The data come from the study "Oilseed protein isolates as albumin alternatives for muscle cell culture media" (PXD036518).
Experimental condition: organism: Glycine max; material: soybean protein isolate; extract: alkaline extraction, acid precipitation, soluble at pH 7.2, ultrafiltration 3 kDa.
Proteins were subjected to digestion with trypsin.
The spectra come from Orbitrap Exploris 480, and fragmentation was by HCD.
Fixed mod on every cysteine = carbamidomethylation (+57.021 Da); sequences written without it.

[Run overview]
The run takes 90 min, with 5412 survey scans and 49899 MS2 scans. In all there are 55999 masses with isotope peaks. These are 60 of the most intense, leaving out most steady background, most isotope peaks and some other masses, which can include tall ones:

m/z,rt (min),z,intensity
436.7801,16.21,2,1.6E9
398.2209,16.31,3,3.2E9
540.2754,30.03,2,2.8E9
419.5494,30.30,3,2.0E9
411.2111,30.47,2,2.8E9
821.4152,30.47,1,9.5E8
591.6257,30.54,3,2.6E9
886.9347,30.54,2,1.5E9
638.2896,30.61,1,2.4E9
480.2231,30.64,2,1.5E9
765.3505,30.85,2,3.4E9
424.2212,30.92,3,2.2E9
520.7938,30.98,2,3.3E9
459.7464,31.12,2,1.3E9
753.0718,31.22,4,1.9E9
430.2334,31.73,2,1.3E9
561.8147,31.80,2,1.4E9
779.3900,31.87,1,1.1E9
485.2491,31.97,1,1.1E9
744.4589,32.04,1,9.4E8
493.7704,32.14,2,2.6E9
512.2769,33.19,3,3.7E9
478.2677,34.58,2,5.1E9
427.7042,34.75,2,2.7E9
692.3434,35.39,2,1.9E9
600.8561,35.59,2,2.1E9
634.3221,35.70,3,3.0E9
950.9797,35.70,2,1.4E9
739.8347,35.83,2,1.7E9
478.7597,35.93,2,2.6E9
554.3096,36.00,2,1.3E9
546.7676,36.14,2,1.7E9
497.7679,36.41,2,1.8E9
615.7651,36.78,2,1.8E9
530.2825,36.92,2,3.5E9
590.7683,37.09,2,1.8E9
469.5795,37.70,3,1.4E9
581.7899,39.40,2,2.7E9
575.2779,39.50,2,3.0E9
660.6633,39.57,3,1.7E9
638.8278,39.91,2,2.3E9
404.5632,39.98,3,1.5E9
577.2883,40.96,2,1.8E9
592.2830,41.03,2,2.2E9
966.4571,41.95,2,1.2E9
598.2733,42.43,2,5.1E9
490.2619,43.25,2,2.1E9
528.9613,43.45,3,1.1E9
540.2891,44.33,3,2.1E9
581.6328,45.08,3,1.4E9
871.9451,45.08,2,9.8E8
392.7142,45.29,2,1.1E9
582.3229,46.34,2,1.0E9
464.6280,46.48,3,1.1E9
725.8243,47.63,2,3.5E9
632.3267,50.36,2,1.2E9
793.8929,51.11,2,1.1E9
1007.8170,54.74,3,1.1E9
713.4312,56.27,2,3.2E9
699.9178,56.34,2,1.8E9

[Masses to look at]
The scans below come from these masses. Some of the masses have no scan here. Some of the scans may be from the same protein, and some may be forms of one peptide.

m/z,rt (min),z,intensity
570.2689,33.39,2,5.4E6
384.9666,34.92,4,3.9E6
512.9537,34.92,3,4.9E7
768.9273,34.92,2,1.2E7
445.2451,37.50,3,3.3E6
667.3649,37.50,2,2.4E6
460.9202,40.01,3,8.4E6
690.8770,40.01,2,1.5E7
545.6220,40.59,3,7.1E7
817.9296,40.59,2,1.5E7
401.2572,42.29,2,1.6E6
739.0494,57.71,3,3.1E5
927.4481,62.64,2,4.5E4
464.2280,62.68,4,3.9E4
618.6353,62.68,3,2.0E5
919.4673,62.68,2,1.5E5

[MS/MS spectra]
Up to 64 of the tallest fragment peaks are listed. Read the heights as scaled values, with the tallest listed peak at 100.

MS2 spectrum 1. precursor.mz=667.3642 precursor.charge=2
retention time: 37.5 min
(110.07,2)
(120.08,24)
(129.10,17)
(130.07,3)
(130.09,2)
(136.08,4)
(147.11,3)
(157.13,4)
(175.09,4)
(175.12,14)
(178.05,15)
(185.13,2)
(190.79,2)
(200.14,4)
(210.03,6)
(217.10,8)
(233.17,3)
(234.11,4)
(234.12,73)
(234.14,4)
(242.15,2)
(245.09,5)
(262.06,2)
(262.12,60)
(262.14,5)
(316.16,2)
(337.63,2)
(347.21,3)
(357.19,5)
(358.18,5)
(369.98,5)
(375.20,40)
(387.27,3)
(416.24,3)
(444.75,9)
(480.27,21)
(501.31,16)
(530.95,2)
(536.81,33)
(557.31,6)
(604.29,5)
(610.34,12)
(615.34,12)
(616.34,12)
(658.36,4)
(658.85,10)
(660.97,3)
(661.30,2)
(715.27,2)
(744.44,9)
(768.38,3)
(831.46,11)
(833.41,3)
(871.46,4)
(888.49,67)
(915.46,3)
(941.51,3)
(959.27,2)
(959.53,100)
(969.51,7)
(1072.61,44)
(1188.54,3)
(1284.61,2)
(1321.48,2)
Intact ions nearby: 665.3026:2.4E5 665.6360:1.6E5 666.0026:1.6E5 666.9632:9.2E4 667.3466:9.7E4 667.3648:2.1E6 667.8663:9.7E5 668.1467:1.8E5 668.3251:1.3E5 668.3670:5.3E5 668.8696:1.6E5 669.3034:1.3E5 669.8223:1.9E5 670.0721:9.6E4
What each peak is:
175.12 → y1
387.27 → y3
501.31 → y4
616.34 → y5
744.44 → y6
831.46 → y7
416.24 → y7(2+)
888.49 → y8
444.75 → y8(2+)
959.53 → y9
480.27 → y9(2+)
1072.61 → y10
536.81 → y10(2+)
610.34 → y11(2+)
262.12 → b2
375.20 → b3
833.41 → b8
871.46 → y8-NH3
941.51 → y9-H2O
245.09 → b2-NH3
357.19 → b3-H2O
358.18 → b3-NH3
234.12 → a2
347.21 → a3
658.36 → p-H2O(2+)
658.85 → p-NH3(2+)
157.13 → internal-LA-CO
185.13 → internal-LA
242.15 → internal-LAG
120.08 → F immonium
Proposed peptide: NFLAGSKDNVIR (confident, 99%)
From: Cupin type-1 domain-containing protein (GLYMA_10G246500, A0A0R0HYM3)

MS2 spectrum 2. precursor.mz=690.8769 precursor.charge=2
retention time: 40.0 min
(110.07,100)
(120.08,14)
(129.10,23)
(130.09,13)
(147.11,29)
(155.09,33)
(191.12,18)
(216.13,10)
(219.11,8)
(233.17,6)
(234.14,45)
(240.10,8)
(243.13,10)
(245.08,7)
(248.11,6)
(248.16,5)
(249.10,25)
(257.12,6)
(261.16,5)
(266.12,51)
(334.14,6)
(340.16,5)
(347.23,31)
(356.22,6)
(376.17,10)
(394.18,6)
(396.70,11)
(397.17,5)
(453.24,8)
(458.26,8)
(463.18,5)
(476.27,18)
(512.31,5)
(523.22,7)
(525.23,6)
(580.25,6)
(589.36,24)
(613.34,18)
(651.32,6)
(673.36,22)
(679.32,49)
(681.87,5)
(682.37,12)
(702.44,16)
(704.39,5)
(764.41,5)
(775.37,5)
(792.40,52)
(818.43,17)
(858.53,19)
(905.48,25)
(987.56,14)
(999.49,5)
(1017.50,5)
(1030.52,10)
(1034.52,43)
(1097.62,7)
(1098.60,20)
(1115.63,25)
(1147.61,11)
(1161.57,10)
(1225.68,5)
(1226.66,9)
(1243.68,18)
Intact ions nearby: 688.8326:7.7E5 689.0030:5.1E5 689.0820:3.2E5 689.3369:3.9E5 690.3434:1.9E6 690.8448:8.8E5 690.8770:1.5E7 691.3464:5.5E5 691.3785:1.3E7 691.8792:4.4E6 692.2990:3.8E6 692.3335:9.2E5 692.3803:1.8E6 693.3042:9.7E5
What each peak is:
147.11 → y1
234.14 → y2
347.23 → y3
476.27 → y4
589.36 → y5
702.44 → y6
858.53 → y8
987.56 → y9
1115.63 → y10
1243.68 → y11
266.12 → b2
394.18 → b3
523.22 → b4
580.25 → b5
679.32 → b6
340.16 → b6(2+)
792.40 → b7
396.70 → b7(2+)
905.48 → b8
453.24 → b8(2+)
1034.52 → b9
1147.61 → b10
129.10 → y1-H2O
130.09 → y1-NH3
216.13 → y2-H2O
458.26 → y4-H2O
1097.62 → y10-H2O
1098.60 → y10-NH3
1225.68 → y11-H2O
1226.66 → y11-NH3
613.34 → y11-H2O(2+)
248.11 → b2-H2O
249.10 → b2-NH3
376.17 → b3-H2O
775.37 → b7-NH3
1017.50 → b9-NH3
651.32 → a6
764.41 → a7
681.87 → p-H2O(2+)
682.37 → p-NH3(2+)
243.13 → internal-LE
257.12 → internal-QQ
356.22 → internal-ILE
110.07 → H immonium
Proposed peptide: HQQEGVILELSK (confident, 99%)
From: Cupin type-1 domain-containing protein (GLYMA_10G246500, A0A0R0HYM3)

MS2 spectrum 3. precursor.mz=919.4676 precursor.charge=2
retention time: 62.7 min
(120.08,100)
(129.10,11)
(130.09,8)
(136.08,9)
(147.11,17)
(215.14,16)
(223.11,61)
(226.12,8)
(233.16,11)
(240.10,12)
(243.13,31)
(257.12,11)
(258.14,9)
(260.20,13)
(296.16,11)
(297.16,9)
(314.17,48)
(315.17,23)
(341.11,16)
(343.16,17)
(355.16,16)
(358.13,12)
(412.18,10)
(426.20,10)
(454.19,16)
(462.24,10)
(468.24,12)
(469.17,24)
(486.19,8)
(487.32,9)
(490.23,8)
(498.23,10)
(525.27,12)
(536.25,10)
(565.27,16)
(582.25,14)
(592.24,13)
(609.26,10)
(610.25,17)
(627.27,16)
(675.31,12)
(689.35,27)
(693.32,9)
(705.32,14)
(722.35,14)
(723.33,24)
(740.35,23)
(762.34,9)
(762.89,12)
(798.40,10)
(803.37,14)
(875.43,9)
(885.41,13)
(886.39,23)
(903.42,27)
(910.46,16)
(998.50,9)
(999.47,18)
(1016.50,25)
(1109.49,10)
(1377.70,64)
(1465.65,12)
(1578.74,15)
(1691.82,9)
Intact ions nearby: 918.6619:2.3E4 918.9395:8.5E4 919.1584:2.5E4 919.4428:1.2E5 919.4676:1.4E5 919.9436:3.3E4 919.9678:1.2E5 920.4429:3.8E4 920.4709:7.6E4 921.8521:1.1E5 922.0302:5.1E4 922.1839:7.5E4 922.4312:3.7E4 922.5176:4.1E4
What each peak is:
147.11 → y1
260.20 → y2
487.32 → y4
1377.70 → y13
689.35 → y13(2+)
762.89 → y14(2+)
798.40 → y15(2+)
243.13 → b2
314.17 → b3
1109.49 → b11
1465.65 → b14
1578.74 → b15
1691.82 → b16
129.10 → y1-H2O
130.09 → y1-NH3
296.16 → b3-H2O
215.14 → a2
910.46 → p-H2O(2+)
226.12 → internal-PAG
120.08 → F immonium
Proposed peptide: ELAFPAGSAQDIENLIK with a sodium ion in place of a proton (+21.982 Da) (unlocalised) (probable, 90%)
From: Cupin type-1 domain-containing protein (GLYMA_10G246500, A0A0R0HYM3)

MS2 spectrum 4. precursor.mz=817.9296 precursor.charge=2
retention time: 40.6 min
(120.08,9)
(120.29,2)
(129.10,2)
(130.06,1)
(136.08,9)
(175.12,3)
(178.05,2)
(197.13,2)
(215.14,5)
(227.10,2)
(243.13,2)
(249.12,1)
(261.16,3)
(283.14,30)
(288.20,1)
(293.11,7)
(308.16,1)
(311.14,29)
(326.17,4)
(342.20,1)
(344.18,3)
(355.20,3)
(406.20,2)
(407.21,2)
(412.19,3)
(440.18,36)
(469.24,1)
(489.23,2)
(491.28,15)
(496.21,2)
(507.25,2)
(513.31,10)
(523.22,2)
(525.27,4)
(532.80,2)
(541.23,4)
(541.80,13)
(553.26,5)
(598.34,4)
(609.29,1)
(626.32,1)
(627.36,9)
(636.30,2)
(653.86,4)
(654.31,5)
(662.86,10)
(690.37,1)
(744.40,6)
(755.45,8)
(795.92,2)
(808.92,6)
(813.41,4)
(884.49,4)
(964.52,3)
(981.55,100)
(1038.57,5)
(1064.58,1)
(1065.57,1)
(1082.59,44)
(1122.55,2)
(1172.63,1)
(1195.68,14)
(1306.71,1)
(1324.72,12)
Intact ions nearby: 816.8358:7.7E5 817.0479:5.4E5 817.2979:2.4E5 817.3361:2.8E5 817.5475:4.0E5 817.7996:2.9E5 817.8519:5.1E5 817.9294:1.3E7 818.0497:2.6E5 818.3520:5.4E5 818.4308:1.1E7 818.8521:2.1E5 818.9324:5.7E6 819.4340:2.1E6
What each peak is:
175.12 → y1
288.20 → y2
513.31 → y4
627.36 → y5
755.45 → y6
884.49 → y7
981.55 → y8
491.28 → y8(2+)
1082.59 → y9
541.80 → y9(2+)
1195.68 → y10
598.34 → y10(2+)
1324.72 → y11
662.86 → y11(2+)
744.40 → y12(2+)
311.14 → b2
440.18 → b3
553.26 → b4
654.31 → b5
1122.55 → b9
964.52 → y8-NH3
1064.58 → y9-H2O
1065.57 → y9-NH3
532.80 → y9-H2O(2+)
1306.71 → y11-H2O
653.86 → y11-H2O(2+)
636.30 → b5-H2O
283.14 → a2
412.19 → a3
525.27 → a4
626.32 → a5
808.92 → p-H2O(2+)
197.13 → internal-IT-H2O
215.14 → internal-IT
227.10 → internal-PE
243.13 → internal-EI
293.11 → internal-YE
326.17 → internal-EIT-H2O
344.18 → internal-EIT
355.20 → internal-PEK
406.20 → internal-YEI
469.24 → internal-PEKN
507.25 → internal-YEIT
120.08 → F immonium
136.08 → Y immonium
Proposed peptide: FYEITPEKNPQLR (confident, 99%)
From: Cupin type-1 domain-containing protein (GLYMA_10G246500, A0A0R0HYM3)

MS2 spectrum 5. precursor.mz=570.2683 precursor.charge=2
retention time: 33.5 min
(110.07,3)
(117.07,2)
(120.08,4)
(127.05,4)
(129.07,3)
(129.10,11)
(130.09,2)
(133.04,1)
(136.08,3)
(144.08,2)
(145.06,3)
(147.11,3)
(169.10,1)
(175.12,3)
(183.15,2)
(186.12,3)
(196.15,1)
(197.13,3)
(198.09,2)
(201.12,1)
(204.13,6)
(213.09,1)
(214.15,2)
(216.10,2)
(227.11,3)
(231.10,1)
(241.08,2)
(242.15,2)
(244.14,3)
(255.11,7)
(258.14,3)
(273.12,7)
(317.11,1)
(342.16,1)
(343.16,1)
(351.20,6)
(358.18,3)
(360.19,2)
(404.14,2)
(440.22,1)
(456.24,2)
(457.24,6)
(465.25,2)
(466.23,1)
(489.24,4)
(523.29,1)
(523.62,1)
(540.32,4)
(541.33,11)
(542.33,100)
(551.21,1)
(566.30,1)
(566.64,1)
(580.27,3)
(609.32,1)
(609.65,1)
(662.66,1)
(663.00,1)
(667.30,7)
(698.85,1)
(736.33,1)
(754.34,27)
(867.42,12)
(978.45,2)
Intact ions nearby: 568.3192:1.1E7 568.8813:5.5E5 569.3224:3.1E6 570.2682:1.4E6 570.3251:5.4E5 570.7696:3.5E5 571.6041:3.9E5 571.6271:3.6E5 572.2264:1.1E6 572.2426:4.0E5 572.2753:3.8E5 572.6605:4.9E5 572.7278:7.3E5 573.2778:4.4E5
What each peak is:
147.11 → y1
204.13 → y2
351.20 → y3
466.23 → y4
580.27 → y5
667.30 → y6
754.34 → y7
867.42 → y8
145.06 → b2
273.12 → b3
129.10 → y1-H2O
130.09 → y1-NH3
186.12 → y2-H2O
736.33 → y7-H2O
978.45 → y9-NH3
489.24 → y9-H2O(2+)
127.05 → b2-H2O
255.11 → b3-H2O
117.07 → a2
317.11 → internal-SNN[Deamidated]
404.14 → internal-SSNN[Deamidated]
120.08 → F immonium
Proposed peptide: GSQISSNN[Deamidated]FGK (possible, 60%) or GSQISSN[Deamidated]NFGK (unlikely, 35%)
Too few site-determining ions to place the modification firmly.
From: Cupin type-1 domain-containing protein (GLYMA_10G246500, A0A0R0HYM3)

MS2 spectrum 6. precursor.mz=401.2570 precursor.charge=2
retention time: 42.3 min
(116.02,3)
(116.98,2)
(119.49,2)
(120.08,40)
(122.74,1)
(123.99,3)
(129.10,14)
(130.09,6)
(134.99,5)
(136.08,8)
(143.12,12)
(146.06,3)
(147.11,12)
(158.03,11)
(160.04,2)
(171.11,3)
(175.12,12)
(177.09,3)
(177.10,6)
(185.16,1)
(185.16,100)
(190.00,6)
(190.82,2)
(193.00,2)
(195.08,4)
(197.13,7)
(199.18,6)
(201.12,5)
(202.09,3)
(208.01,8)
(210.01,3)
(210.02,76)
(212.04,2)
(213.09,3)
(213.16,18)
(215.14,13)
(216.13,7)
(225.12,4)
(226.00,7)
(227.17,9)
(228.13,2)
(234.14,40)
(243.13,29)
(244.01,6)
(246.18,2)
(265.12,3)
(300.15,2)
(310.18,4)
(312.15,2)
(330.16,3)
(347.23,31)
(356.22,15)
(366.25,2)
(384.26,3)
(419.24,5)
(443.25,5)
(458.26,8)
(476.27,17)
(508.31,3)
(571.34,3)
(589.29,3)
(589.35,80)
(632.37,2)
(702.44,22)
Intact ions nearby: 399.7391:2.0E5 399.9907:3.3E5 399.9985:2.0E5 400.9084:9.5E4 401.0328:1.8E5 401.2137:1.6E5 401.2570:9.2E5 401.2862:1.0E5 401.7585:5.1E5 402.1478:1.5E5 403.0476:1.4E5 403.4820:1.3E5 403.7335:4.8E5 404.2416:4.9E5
Relative to scan 2, the neutral mass is about 579.24 Da lighter. Shared peaks include scan 2's y1, y2, y3, y4, y5 and y6. Shifted by that mass: scan 2's b7 to 213.16 (b2 here).
What each peak is:
147.11 → y1
234.14 → y2
347.23 → y3
476.27 → y4
589.35 → y5
702.44 → y6
213.16 → b2
129.10 → y1-H2O
130.09 → y1-NH3
216.13 → y2-H2O
458.26 → y4-H2O
571.34 → y5-H2O
185.16 → a2
199.18 → internal-IL-CO
201.12 → internal-LS
215.14 → internal-LE-CO
225.12 → internal-LE-H2O
227.17 → internal-IL
243.13 → internal-LE
312.15 → internal-ELS-H2O
330.16 → internal-ELS
356.22 → internal-ILE
443.25 → internal-LELS
Proposed peptide: VILELSK (confident, 99%)
From: Cupin type-1 domain-containing protein (GLYMA_10G246500, A0A0R0HYM3)

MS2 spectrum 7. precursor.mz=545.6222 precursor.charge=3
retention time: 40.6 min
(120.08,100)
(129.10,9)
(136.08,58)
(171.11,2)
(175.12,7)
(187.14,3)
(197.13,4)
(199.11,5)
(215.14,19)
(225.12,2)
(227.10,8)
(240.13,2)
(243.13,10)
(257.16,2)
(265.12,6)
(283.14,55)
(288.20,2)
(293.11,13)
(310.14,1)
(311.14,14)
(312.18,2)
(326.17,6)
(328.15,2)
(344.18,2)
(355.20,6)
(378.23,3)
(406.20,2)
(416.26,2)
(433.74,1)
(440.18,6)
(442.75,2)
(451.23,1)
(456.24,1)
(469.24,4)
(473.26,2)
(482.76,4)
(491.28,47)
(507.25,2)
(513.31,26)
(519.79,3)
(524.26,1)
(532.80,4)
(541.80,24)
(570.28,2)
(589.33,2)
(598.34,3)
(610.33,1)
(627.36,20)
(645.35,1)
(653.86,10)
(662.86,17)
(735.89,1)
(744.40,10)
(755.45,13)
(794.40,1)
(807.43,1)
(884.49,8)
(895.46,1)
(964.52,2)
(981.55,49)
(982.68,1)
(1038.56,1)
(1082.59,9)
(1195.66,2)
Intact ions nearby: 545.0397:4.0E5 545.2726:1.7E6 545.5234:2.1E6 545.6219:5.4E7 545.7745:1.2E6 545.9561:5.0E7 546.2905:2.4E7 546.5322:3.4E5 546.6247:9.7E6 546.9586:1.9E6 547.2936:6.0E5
The same neutral mass as scan 4, in a different charge state and at about the same time. Recurring here: scan 4's y7, y8, y8(2+), y9, y9(2+), y10(2+), y11(2+) and y12(2+).
What each peak is:
175.12 → y1
288.20 → y2
416.26 → y3
513.31 → y4
257.16 → y4(2+)
627.36 → y5
755.45 → y6
378.23 → y6(2+)
884.49 → y7
442.75 → y7(2+)
981.55 → y8
491.28 → y8(2+)
1082.59 → y9
541.80 → y9(2+)
598.34 → y10(2+)
662.86 → y11(2+)
744.40 → y12(2+)
311.14 → b2
440.18 → b3
610.33 → y5-NH3
433.74 → y7-H2O(2+)
964.52 → y8-NH3
482.76 → y8-NH3(2+)
532.80 → y9-H2O(2+)
589.33 → y10-H2O(2+)
653.86 → y11-H2O(2+)
735.89 → y12-NH3(2+)
283.14 → a2
171.11 → internal-TP-CO
187.14 → internal-IT-CO
197.13 → internal-IT-H2O
199.11 → internal-TP
215.14 → internal-IT
225.12 → internal-EI-H2O
227.10 → internal-PE
243.13 → internal-EI
265.12 → internal-YE-CO
293.11 → internal-YE
310.14 → internal-TPE-H2O
326.17 → internal-EIT-H2O
328.15 → internal-TPE
344.18 → internal-EIT
355.20 → internal-PEK
406.20 → internal-YEI
456.24 → internal-TPEK
469.24 → internal-PEKN
507.25 → internal-YEIT
120.08 → F immonium
136.08 → Y immonium
Proposed peptide: FYEITPEKNPQLR (confident, 99%)
From: Cupin type-1 domain-containing protein (GLYMA_10G246500, A0A0R0HYM3)

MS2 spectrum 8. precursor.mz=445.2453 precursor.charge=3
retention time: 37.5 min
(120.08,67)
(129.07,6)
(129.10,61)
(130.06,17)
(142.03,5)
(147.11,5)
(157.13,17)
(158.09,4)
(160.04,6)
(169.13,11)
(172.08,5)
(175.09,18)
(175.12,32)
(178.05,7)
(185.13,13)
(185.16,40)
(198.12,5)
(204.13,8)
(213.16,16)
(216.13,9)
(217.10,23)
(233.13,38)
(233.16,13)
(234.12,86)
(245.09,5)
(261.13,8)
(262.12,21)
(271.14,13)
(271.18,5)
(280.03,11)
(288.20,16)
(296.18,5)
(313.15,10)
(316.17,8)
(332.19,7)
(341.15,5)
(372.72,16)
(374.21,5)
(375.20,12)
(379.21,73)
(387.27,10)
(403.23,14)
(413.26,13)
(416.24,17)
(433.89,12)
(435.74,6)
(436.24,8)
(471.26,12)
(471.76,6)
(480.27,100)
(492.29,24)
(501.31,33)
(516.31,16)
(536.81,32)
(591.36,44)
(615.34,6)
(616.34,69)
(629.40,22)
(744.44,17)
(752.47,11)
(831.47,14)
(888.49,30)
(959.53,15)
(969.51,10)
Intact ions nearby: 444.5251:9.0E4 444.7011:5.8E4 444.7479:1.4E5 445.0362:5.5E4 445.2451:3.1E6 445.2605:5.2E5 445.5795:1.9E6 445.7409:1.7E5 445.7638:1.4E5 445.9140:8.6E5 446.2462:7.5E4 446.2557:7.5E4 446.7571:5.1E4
Same neutral mass as scan 1, in a different charge state and at about the same time. The peaks in common include that scan's y5, y6, y7, y7(2+), y8, y9, y9(2+) and y10(2+).
What each peak is:
175.12 → y1
288.20 → y2
387.27 → y3
501.31 → y4
616.34 → y5
744.44 → y6
372.72 → y6(2+)
831.47 → y7
416.24 → y7(2+)
888.49 → y8
959.53 → y9
480.27 → y9(2+)
536.81 → y10(2+)
262.12 → b2
375.20 → b3
158.09 → y1-NH3
271.18 → y2-NH3
435.74 → y8-H2O(2+)
436.24 → y8-NH3(2+)
471.26 → y9-H2O(2+)
471.76 → y9-NH3(2+)
245.09 → b2-NH3
234.12 → a2
129.07 → internal-AG
157.13 → internal-LA-CO
185.13 → internal-LA
185.16 → internal-VI-CO
198.12 → internal-SK-H2O
213.16 → internal-VI
216.13 → internal-SK
332.19 → internal-FLA
120.08 → F immonium
Proposed peptide: NFLAGSKDNVIR (confident, 99%)
From: Cupin type-1 domain-containing protein (GLYMA_10G246500, A0A0R0HYM3)

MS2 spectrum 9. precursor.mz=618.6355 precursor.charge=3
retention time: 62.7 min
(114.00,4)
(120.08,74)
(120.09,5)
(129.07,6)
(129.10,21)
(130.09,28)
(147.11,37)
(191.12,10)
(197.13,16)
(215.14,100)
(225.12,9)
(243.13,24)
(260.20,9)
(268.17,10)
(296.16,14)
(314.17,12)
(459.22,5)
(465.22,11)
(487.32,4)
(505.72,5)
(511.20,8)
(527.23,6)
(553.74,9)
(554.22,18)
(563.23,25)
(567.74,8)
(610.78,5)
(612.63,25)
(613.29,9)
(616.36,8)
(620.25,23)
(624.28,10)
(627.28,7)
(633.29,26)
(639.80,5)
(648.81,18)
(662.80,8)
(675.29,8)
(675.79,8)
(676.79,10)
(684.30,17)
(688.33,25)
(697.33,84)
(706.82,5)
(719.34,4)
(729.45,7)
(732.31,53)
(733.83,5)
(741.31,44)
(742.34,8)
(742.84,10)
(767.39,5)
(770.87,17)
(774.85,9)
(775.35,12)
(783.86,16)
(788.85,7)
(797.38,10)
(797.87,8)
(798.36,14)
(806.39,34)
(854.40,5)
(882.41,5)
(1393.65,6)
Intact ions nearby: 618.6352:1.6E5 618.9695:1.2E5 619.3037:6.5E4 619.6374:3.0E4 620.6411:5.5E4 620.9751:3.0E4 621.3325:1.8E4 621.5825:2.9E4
Compared with scan 3, the neutral mass is about 15.96 Da heavier. The peaks in common include that scan's b2, b3, y1, y2 and y4. Shifted by that mass, divided by the ion's charge: that scan's y13 to 1393.65, y13(2+) to 697.33, y14(2+) to 770.87, y15(2+) to 806.39.
What each peak is:
147.11 → y1
260.20 → y2
487.32 → y4
616.36 → y5
729.45 → y6
882.41 → y7
613.29 → y11(2+)
648.81 → y12(2+)
1393.65 → y13
697.33 → y13(2+)
770.87 → y14(2+)
806.39 → y15(2+)
243.13 → b2
314.17 → b3
129.10 → y1-H2O
130.09 → y1-NH3
639.80 → y12-H2O(2+)
688.33 → y13-H2O(2+)
797.38 → y15-H2O(2+)
797.87 → y15-NH3(2+)
225.12 → b2-H2O
296.16 → b3-H2O
215.14 → a2
612.63 → p-H2O(3+)
129.07 → internal-AG
120.08 → F immonium
798.36 → y15-NH3(2+) isotope
Proposed peptide: ELAFPAGSAQDIENLIK + a calcium ion in place of two protons (+37.947 Da) (site open) (probable, 90%)
From: Cupin type-1 domain-containing protein (GLYMA_10G246500, A0A0R0HYM3)

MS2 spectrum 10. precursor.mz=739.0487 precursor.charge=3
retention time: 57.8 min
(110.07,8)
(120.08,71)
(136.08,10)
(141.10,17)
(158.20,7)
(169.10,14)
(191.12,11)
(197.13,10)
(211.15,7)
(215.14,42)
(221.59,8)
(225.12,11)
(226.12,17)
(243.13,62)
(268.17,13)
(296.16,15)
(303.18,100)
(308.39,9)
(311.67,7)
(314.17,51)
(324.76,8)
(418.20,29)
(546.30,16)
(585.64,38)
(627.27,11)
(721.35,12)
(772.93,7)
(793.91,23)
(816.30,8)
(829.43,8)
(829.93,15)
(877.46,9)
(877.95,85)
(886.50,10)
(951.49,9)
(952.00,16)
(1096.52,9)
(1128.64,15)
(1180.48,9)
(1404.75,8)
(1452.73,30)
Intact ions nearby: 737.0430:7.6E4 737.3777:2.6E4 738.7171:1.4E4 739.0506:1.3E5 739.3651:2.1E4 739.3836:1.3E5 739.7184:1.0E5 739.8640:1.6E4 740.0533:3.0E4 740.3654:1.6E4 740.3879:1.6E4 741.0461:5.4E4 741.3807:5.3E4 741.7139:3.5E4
Relative to scan 9, this peptide measures about 361.24 Da heavier. Recurring here: that scan's b2 and b3. Shifted by that mass, divided by the ion's charge: that scan's y11(2+) to 793.91 (y14(2+) here), y12(2+) to 829.43 (y15(2+) here), y13(2+) to 877.95 (y16(2+) here), y14(2+) to 951.49 (y17(2+) here).
What each peak is:
303.18 → y2
418.20 → y3
546.30 → y4
886.50 → y7
1128.64 → y9
793.91 → y14(2+)
829.43 → y15(2+)
877.95 → y16(2+)
951.49 → y17(2+)
243.13 → b2
314.17 → b3
225.12 → b2-H2O
296.16 → b3-H2O
215.14 → a2
141.10 → internal-PA-CO
169.10 → internal-PA
226.12 → internal-PAG
120.08 → F immonium
829.93 → y15(2+) isotope
Proposed peptide: ELAFPAGSAQDIENLIKN[Deamidated]QR (confident, 98%)
From: Cupin type-1 domain-containing protein (GLYMA_10G246500, A0A0R0HYM3)

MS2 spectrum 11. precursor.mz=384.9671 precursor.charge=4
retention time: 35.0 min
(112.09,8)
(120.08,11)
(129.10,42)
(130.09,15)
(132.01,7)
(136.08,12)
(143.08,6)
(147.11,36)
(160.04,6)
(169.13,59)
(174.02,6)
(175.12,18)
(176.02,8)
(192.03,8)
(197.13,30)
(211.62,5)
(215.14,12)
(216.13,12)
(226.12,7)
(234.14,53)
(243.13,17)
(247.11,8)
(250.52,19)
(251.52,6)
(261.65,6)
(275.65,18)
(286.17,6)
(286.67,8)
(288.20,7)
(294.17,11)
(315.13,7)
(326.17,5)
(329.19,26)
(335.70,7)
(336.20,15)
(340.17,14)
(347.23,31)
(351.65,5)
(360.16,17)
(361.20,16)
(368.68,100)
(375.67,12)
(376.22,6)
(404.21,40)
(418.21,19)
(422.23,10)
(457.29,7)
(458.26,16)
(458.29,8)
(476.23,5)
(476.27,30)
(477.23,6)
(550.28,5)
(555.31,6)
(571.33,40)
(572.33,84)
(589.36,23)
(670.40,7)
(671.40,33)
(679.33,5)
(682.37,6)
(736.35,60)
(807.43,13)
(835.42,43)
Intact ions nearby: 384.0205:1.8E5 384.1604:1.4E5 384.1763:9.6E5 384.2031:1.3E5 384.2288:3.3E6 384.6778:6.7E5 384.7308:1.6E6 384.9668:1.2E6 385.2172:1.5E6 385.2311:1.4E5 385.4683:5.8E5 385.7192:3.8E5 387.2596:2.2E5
Relative to scan 2, the neutral mass is about 156.10 Da heavier. Recurring here: that scan's y1, y2, y3, y4 and y5. Moved by the same mass: scan 2's b2 to 422.23 (b3 here), b3 to 550.28 (b4 here), b4 to 679.33 (b5 here), b5 to 736.35 (b6 here), b6 to 835.42 (b7 here).
What each peak is:
147.11 → y1
234.14 → y2
347.23 → y3
476.27 → y4
589.36 → y5
294.17 → b2
422.23 → b3
211.62 → b3(2+)
550.28 → b4
275.65 → b4(2+)
679.33 → b5
340.17 → b5(2+)
736.35 → b6
368.68 → b6(2+)
835.42 → b7
418.21 → b7(2+)
129.10 → y1-H2O
130.09 → y1-NH3
216.13 → y2-H2O
458.26 → y4-H2O
572.33 → y5-NH3
286.67 → y5-NH3(2+)
404.21 → b3-H2O
360.16 → b6-NH3(2+)
807.43 → a7
215.14 → internal-LE-CO
243.13 → internal-LE
315.13 → internal-QEG
112.09 → R-NH3 immonium
Proposed peptide: RHQQEGVILELSK (confident, 99%)
From: Cupin type-1 domain-containing protein (GLYMA_10G246500, A0A0R0HYM3)

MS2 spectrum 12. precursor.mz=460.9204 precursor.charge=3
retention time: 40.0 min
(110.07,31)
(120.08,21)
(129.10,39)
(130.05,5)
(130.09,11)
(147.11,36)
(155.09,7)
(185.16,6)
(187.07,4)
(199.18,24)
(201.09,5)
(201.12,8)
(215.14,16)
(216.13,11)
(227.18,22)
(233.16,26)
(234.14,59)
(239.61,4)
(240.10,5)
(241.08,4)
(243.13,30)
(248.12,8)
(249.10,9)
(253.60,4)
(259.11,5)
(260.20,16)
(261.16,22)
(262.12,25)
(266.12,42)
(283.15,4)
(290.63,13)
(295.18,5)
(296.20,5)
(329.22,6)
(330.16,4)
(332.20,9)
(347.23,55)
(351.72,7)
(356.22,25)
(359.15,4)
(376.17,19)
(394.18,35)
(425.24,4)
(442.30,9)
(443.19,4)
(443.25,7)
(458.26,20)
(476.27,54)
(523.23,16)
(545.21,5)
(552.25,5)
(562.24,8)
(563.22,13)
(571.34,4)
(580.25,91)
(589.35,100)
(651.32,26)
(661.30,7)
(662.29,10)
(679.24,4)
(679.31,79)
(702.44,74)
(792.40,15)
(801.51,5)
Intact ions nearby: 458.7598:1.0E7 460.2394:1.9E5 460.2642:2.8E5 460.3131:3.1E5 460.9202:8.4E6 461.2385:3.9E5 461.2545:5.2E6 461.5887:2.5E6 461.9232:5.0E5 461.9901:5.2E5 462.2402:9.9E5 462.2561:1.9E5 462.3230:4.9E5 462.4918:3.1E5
Same neutral mass as scan 2, in a different charge state and at about the same time. Recurring here: that scan's b6, b7, y1, y2, y3, y4, y5 and y6.
What each peak is:
147.11 → y1
234.14 → y2
347.23 → y3
476.27 → y4
589.35 → y5
295.18 → y5(2+)
702.44 → y6
351.72 → y6(2+)
801.51 → y7
266.12 → b2
394.18 → b3
523.23 → b4
262.12 → b4(2+)
580.25 → b5
290.63 → b5(2+)
679.31 → b6
792.40 → b7
129.10 → y1-H2O
130.09 → y1-NH3
216.13 → y2-H2O
329.22 → y3-H2O
458.26 → y4-H2O
571.34 → y5-H2O
249.10 → b2-NH3
376.17 → b3-H2O
253.60 → b4-NH3(2+)
562.24 → b5-H2O
563.22 → b5-NH3
661.30 → b6-H2O
662.29 → b6-NH3
552.25 → a5
651.32 → a6
187.07 → internal-EG
199.18 → internal-IL-CO
201.12 → internal-LS
215.14 → internal-LE-CO
227.18 → internal-IL
243.13 → internal-LE
330.16 → internal-ELS
356.22 → internal-ILE
443.19 → internal-QQEG
443.25 → internal-LELS
110.07 → H immonium
Proposed peptide: HQQEGVILELSK (confident, 99%)
From: Cupin type-1 domain-containing protein (GLYMA_10G246500, A0A0R0HYM3)

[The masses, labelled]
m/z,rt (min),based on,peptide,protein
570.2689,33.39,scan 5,GSQISSNN[Deamidated]FGK (site uncertain),Cupin type-1 domain-containing protein (A0A0R0HYM3)
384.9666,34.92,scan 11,RHQQEGVILELSK,Cupin type-1 domain-containing protein (A0A0R0HYM3)
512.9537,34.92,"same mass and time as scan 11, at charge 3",RHQQEGVILELSK,Cupin type-1 domain-containing protein (A0A0R0HYM3)
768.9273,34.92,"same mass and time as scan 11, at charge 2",RHQQEGVILELSK,Cupin type-1 domain-containing protein (A0A0R0HYM3)
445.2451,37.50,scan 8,NFLAGSKDNVIR,Cupin type-1 domain-containing protein (A0A0R0HYM3)
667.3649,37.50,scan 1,NFLAGSKDNVIR,Cupin type-1 domain-containing protein (A0A0R0HYM3)
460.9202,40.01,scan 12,HQQEGVILELSK,Cupin type-1 domain-containing protein (A0A0R0HYM3)
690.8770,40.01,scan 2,HQQEGVILELSK,Cupin type-1 domain-containing protein (A0A0R0HYM3)
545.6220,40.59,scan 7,FYEITPEKNPQLR,Cupin type-1 domain-containing protein (A0A0R0HYM3)
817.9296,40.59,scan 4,FYEITPEKNPQLR,Cupin type-1 domain-containing protein (A0A0R0HYM3)
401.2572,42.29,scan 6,VILELSK,Cupin type-1 domain-containing protein (A0A0R0HYM3)
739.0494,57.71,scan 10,ELAFPAGSAQDIENLIKN[Deamidated]QR,Cupin type-1 domain-containing protein (A0A0R0HYM3)
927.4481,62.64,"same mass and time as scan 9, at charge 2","ELAFPAGSAQDIENLIK and a calcium ion in place of two protons (+37.947 Da), position not fixed by the fragments",Cupin type-1 domain-containing protein (A0A0R0HYM3)
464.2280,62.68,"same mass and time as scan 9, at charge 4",ELAFPAGSAQDIENLIK with a calcium ion in place of two protons (+37.947 Da); the site is not settled,Cupin type-1 domain-containing protein (A0A0R0HYM3)
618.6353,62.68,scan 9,"ELAFPAGSAQDIENLIK plus a calcium ion in place of two protons (+37.947 Da), site not determined",Cupin type-1 domain-containing protein (A0A0R0HYM3)
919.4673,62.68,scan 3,ELAFPAGSAQDIENLIK with a sodium ion in place of a proton (+21.982 Da) (unlocalised),Cupin type-1 domain-containing protein (A0A0R0HYM3)

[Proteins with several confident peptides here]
- Scans 1, 2, 3, 4, 5, 6, 7, 8, 9, 10, 11 and 12: 8 peptides of Cupin type-1 domain-containing protein (GLYMA_10G246500, A0A0R0HYM3). These scans cover residues 361-373, 402-425, 536-547 and 555-574 of its 596 residues.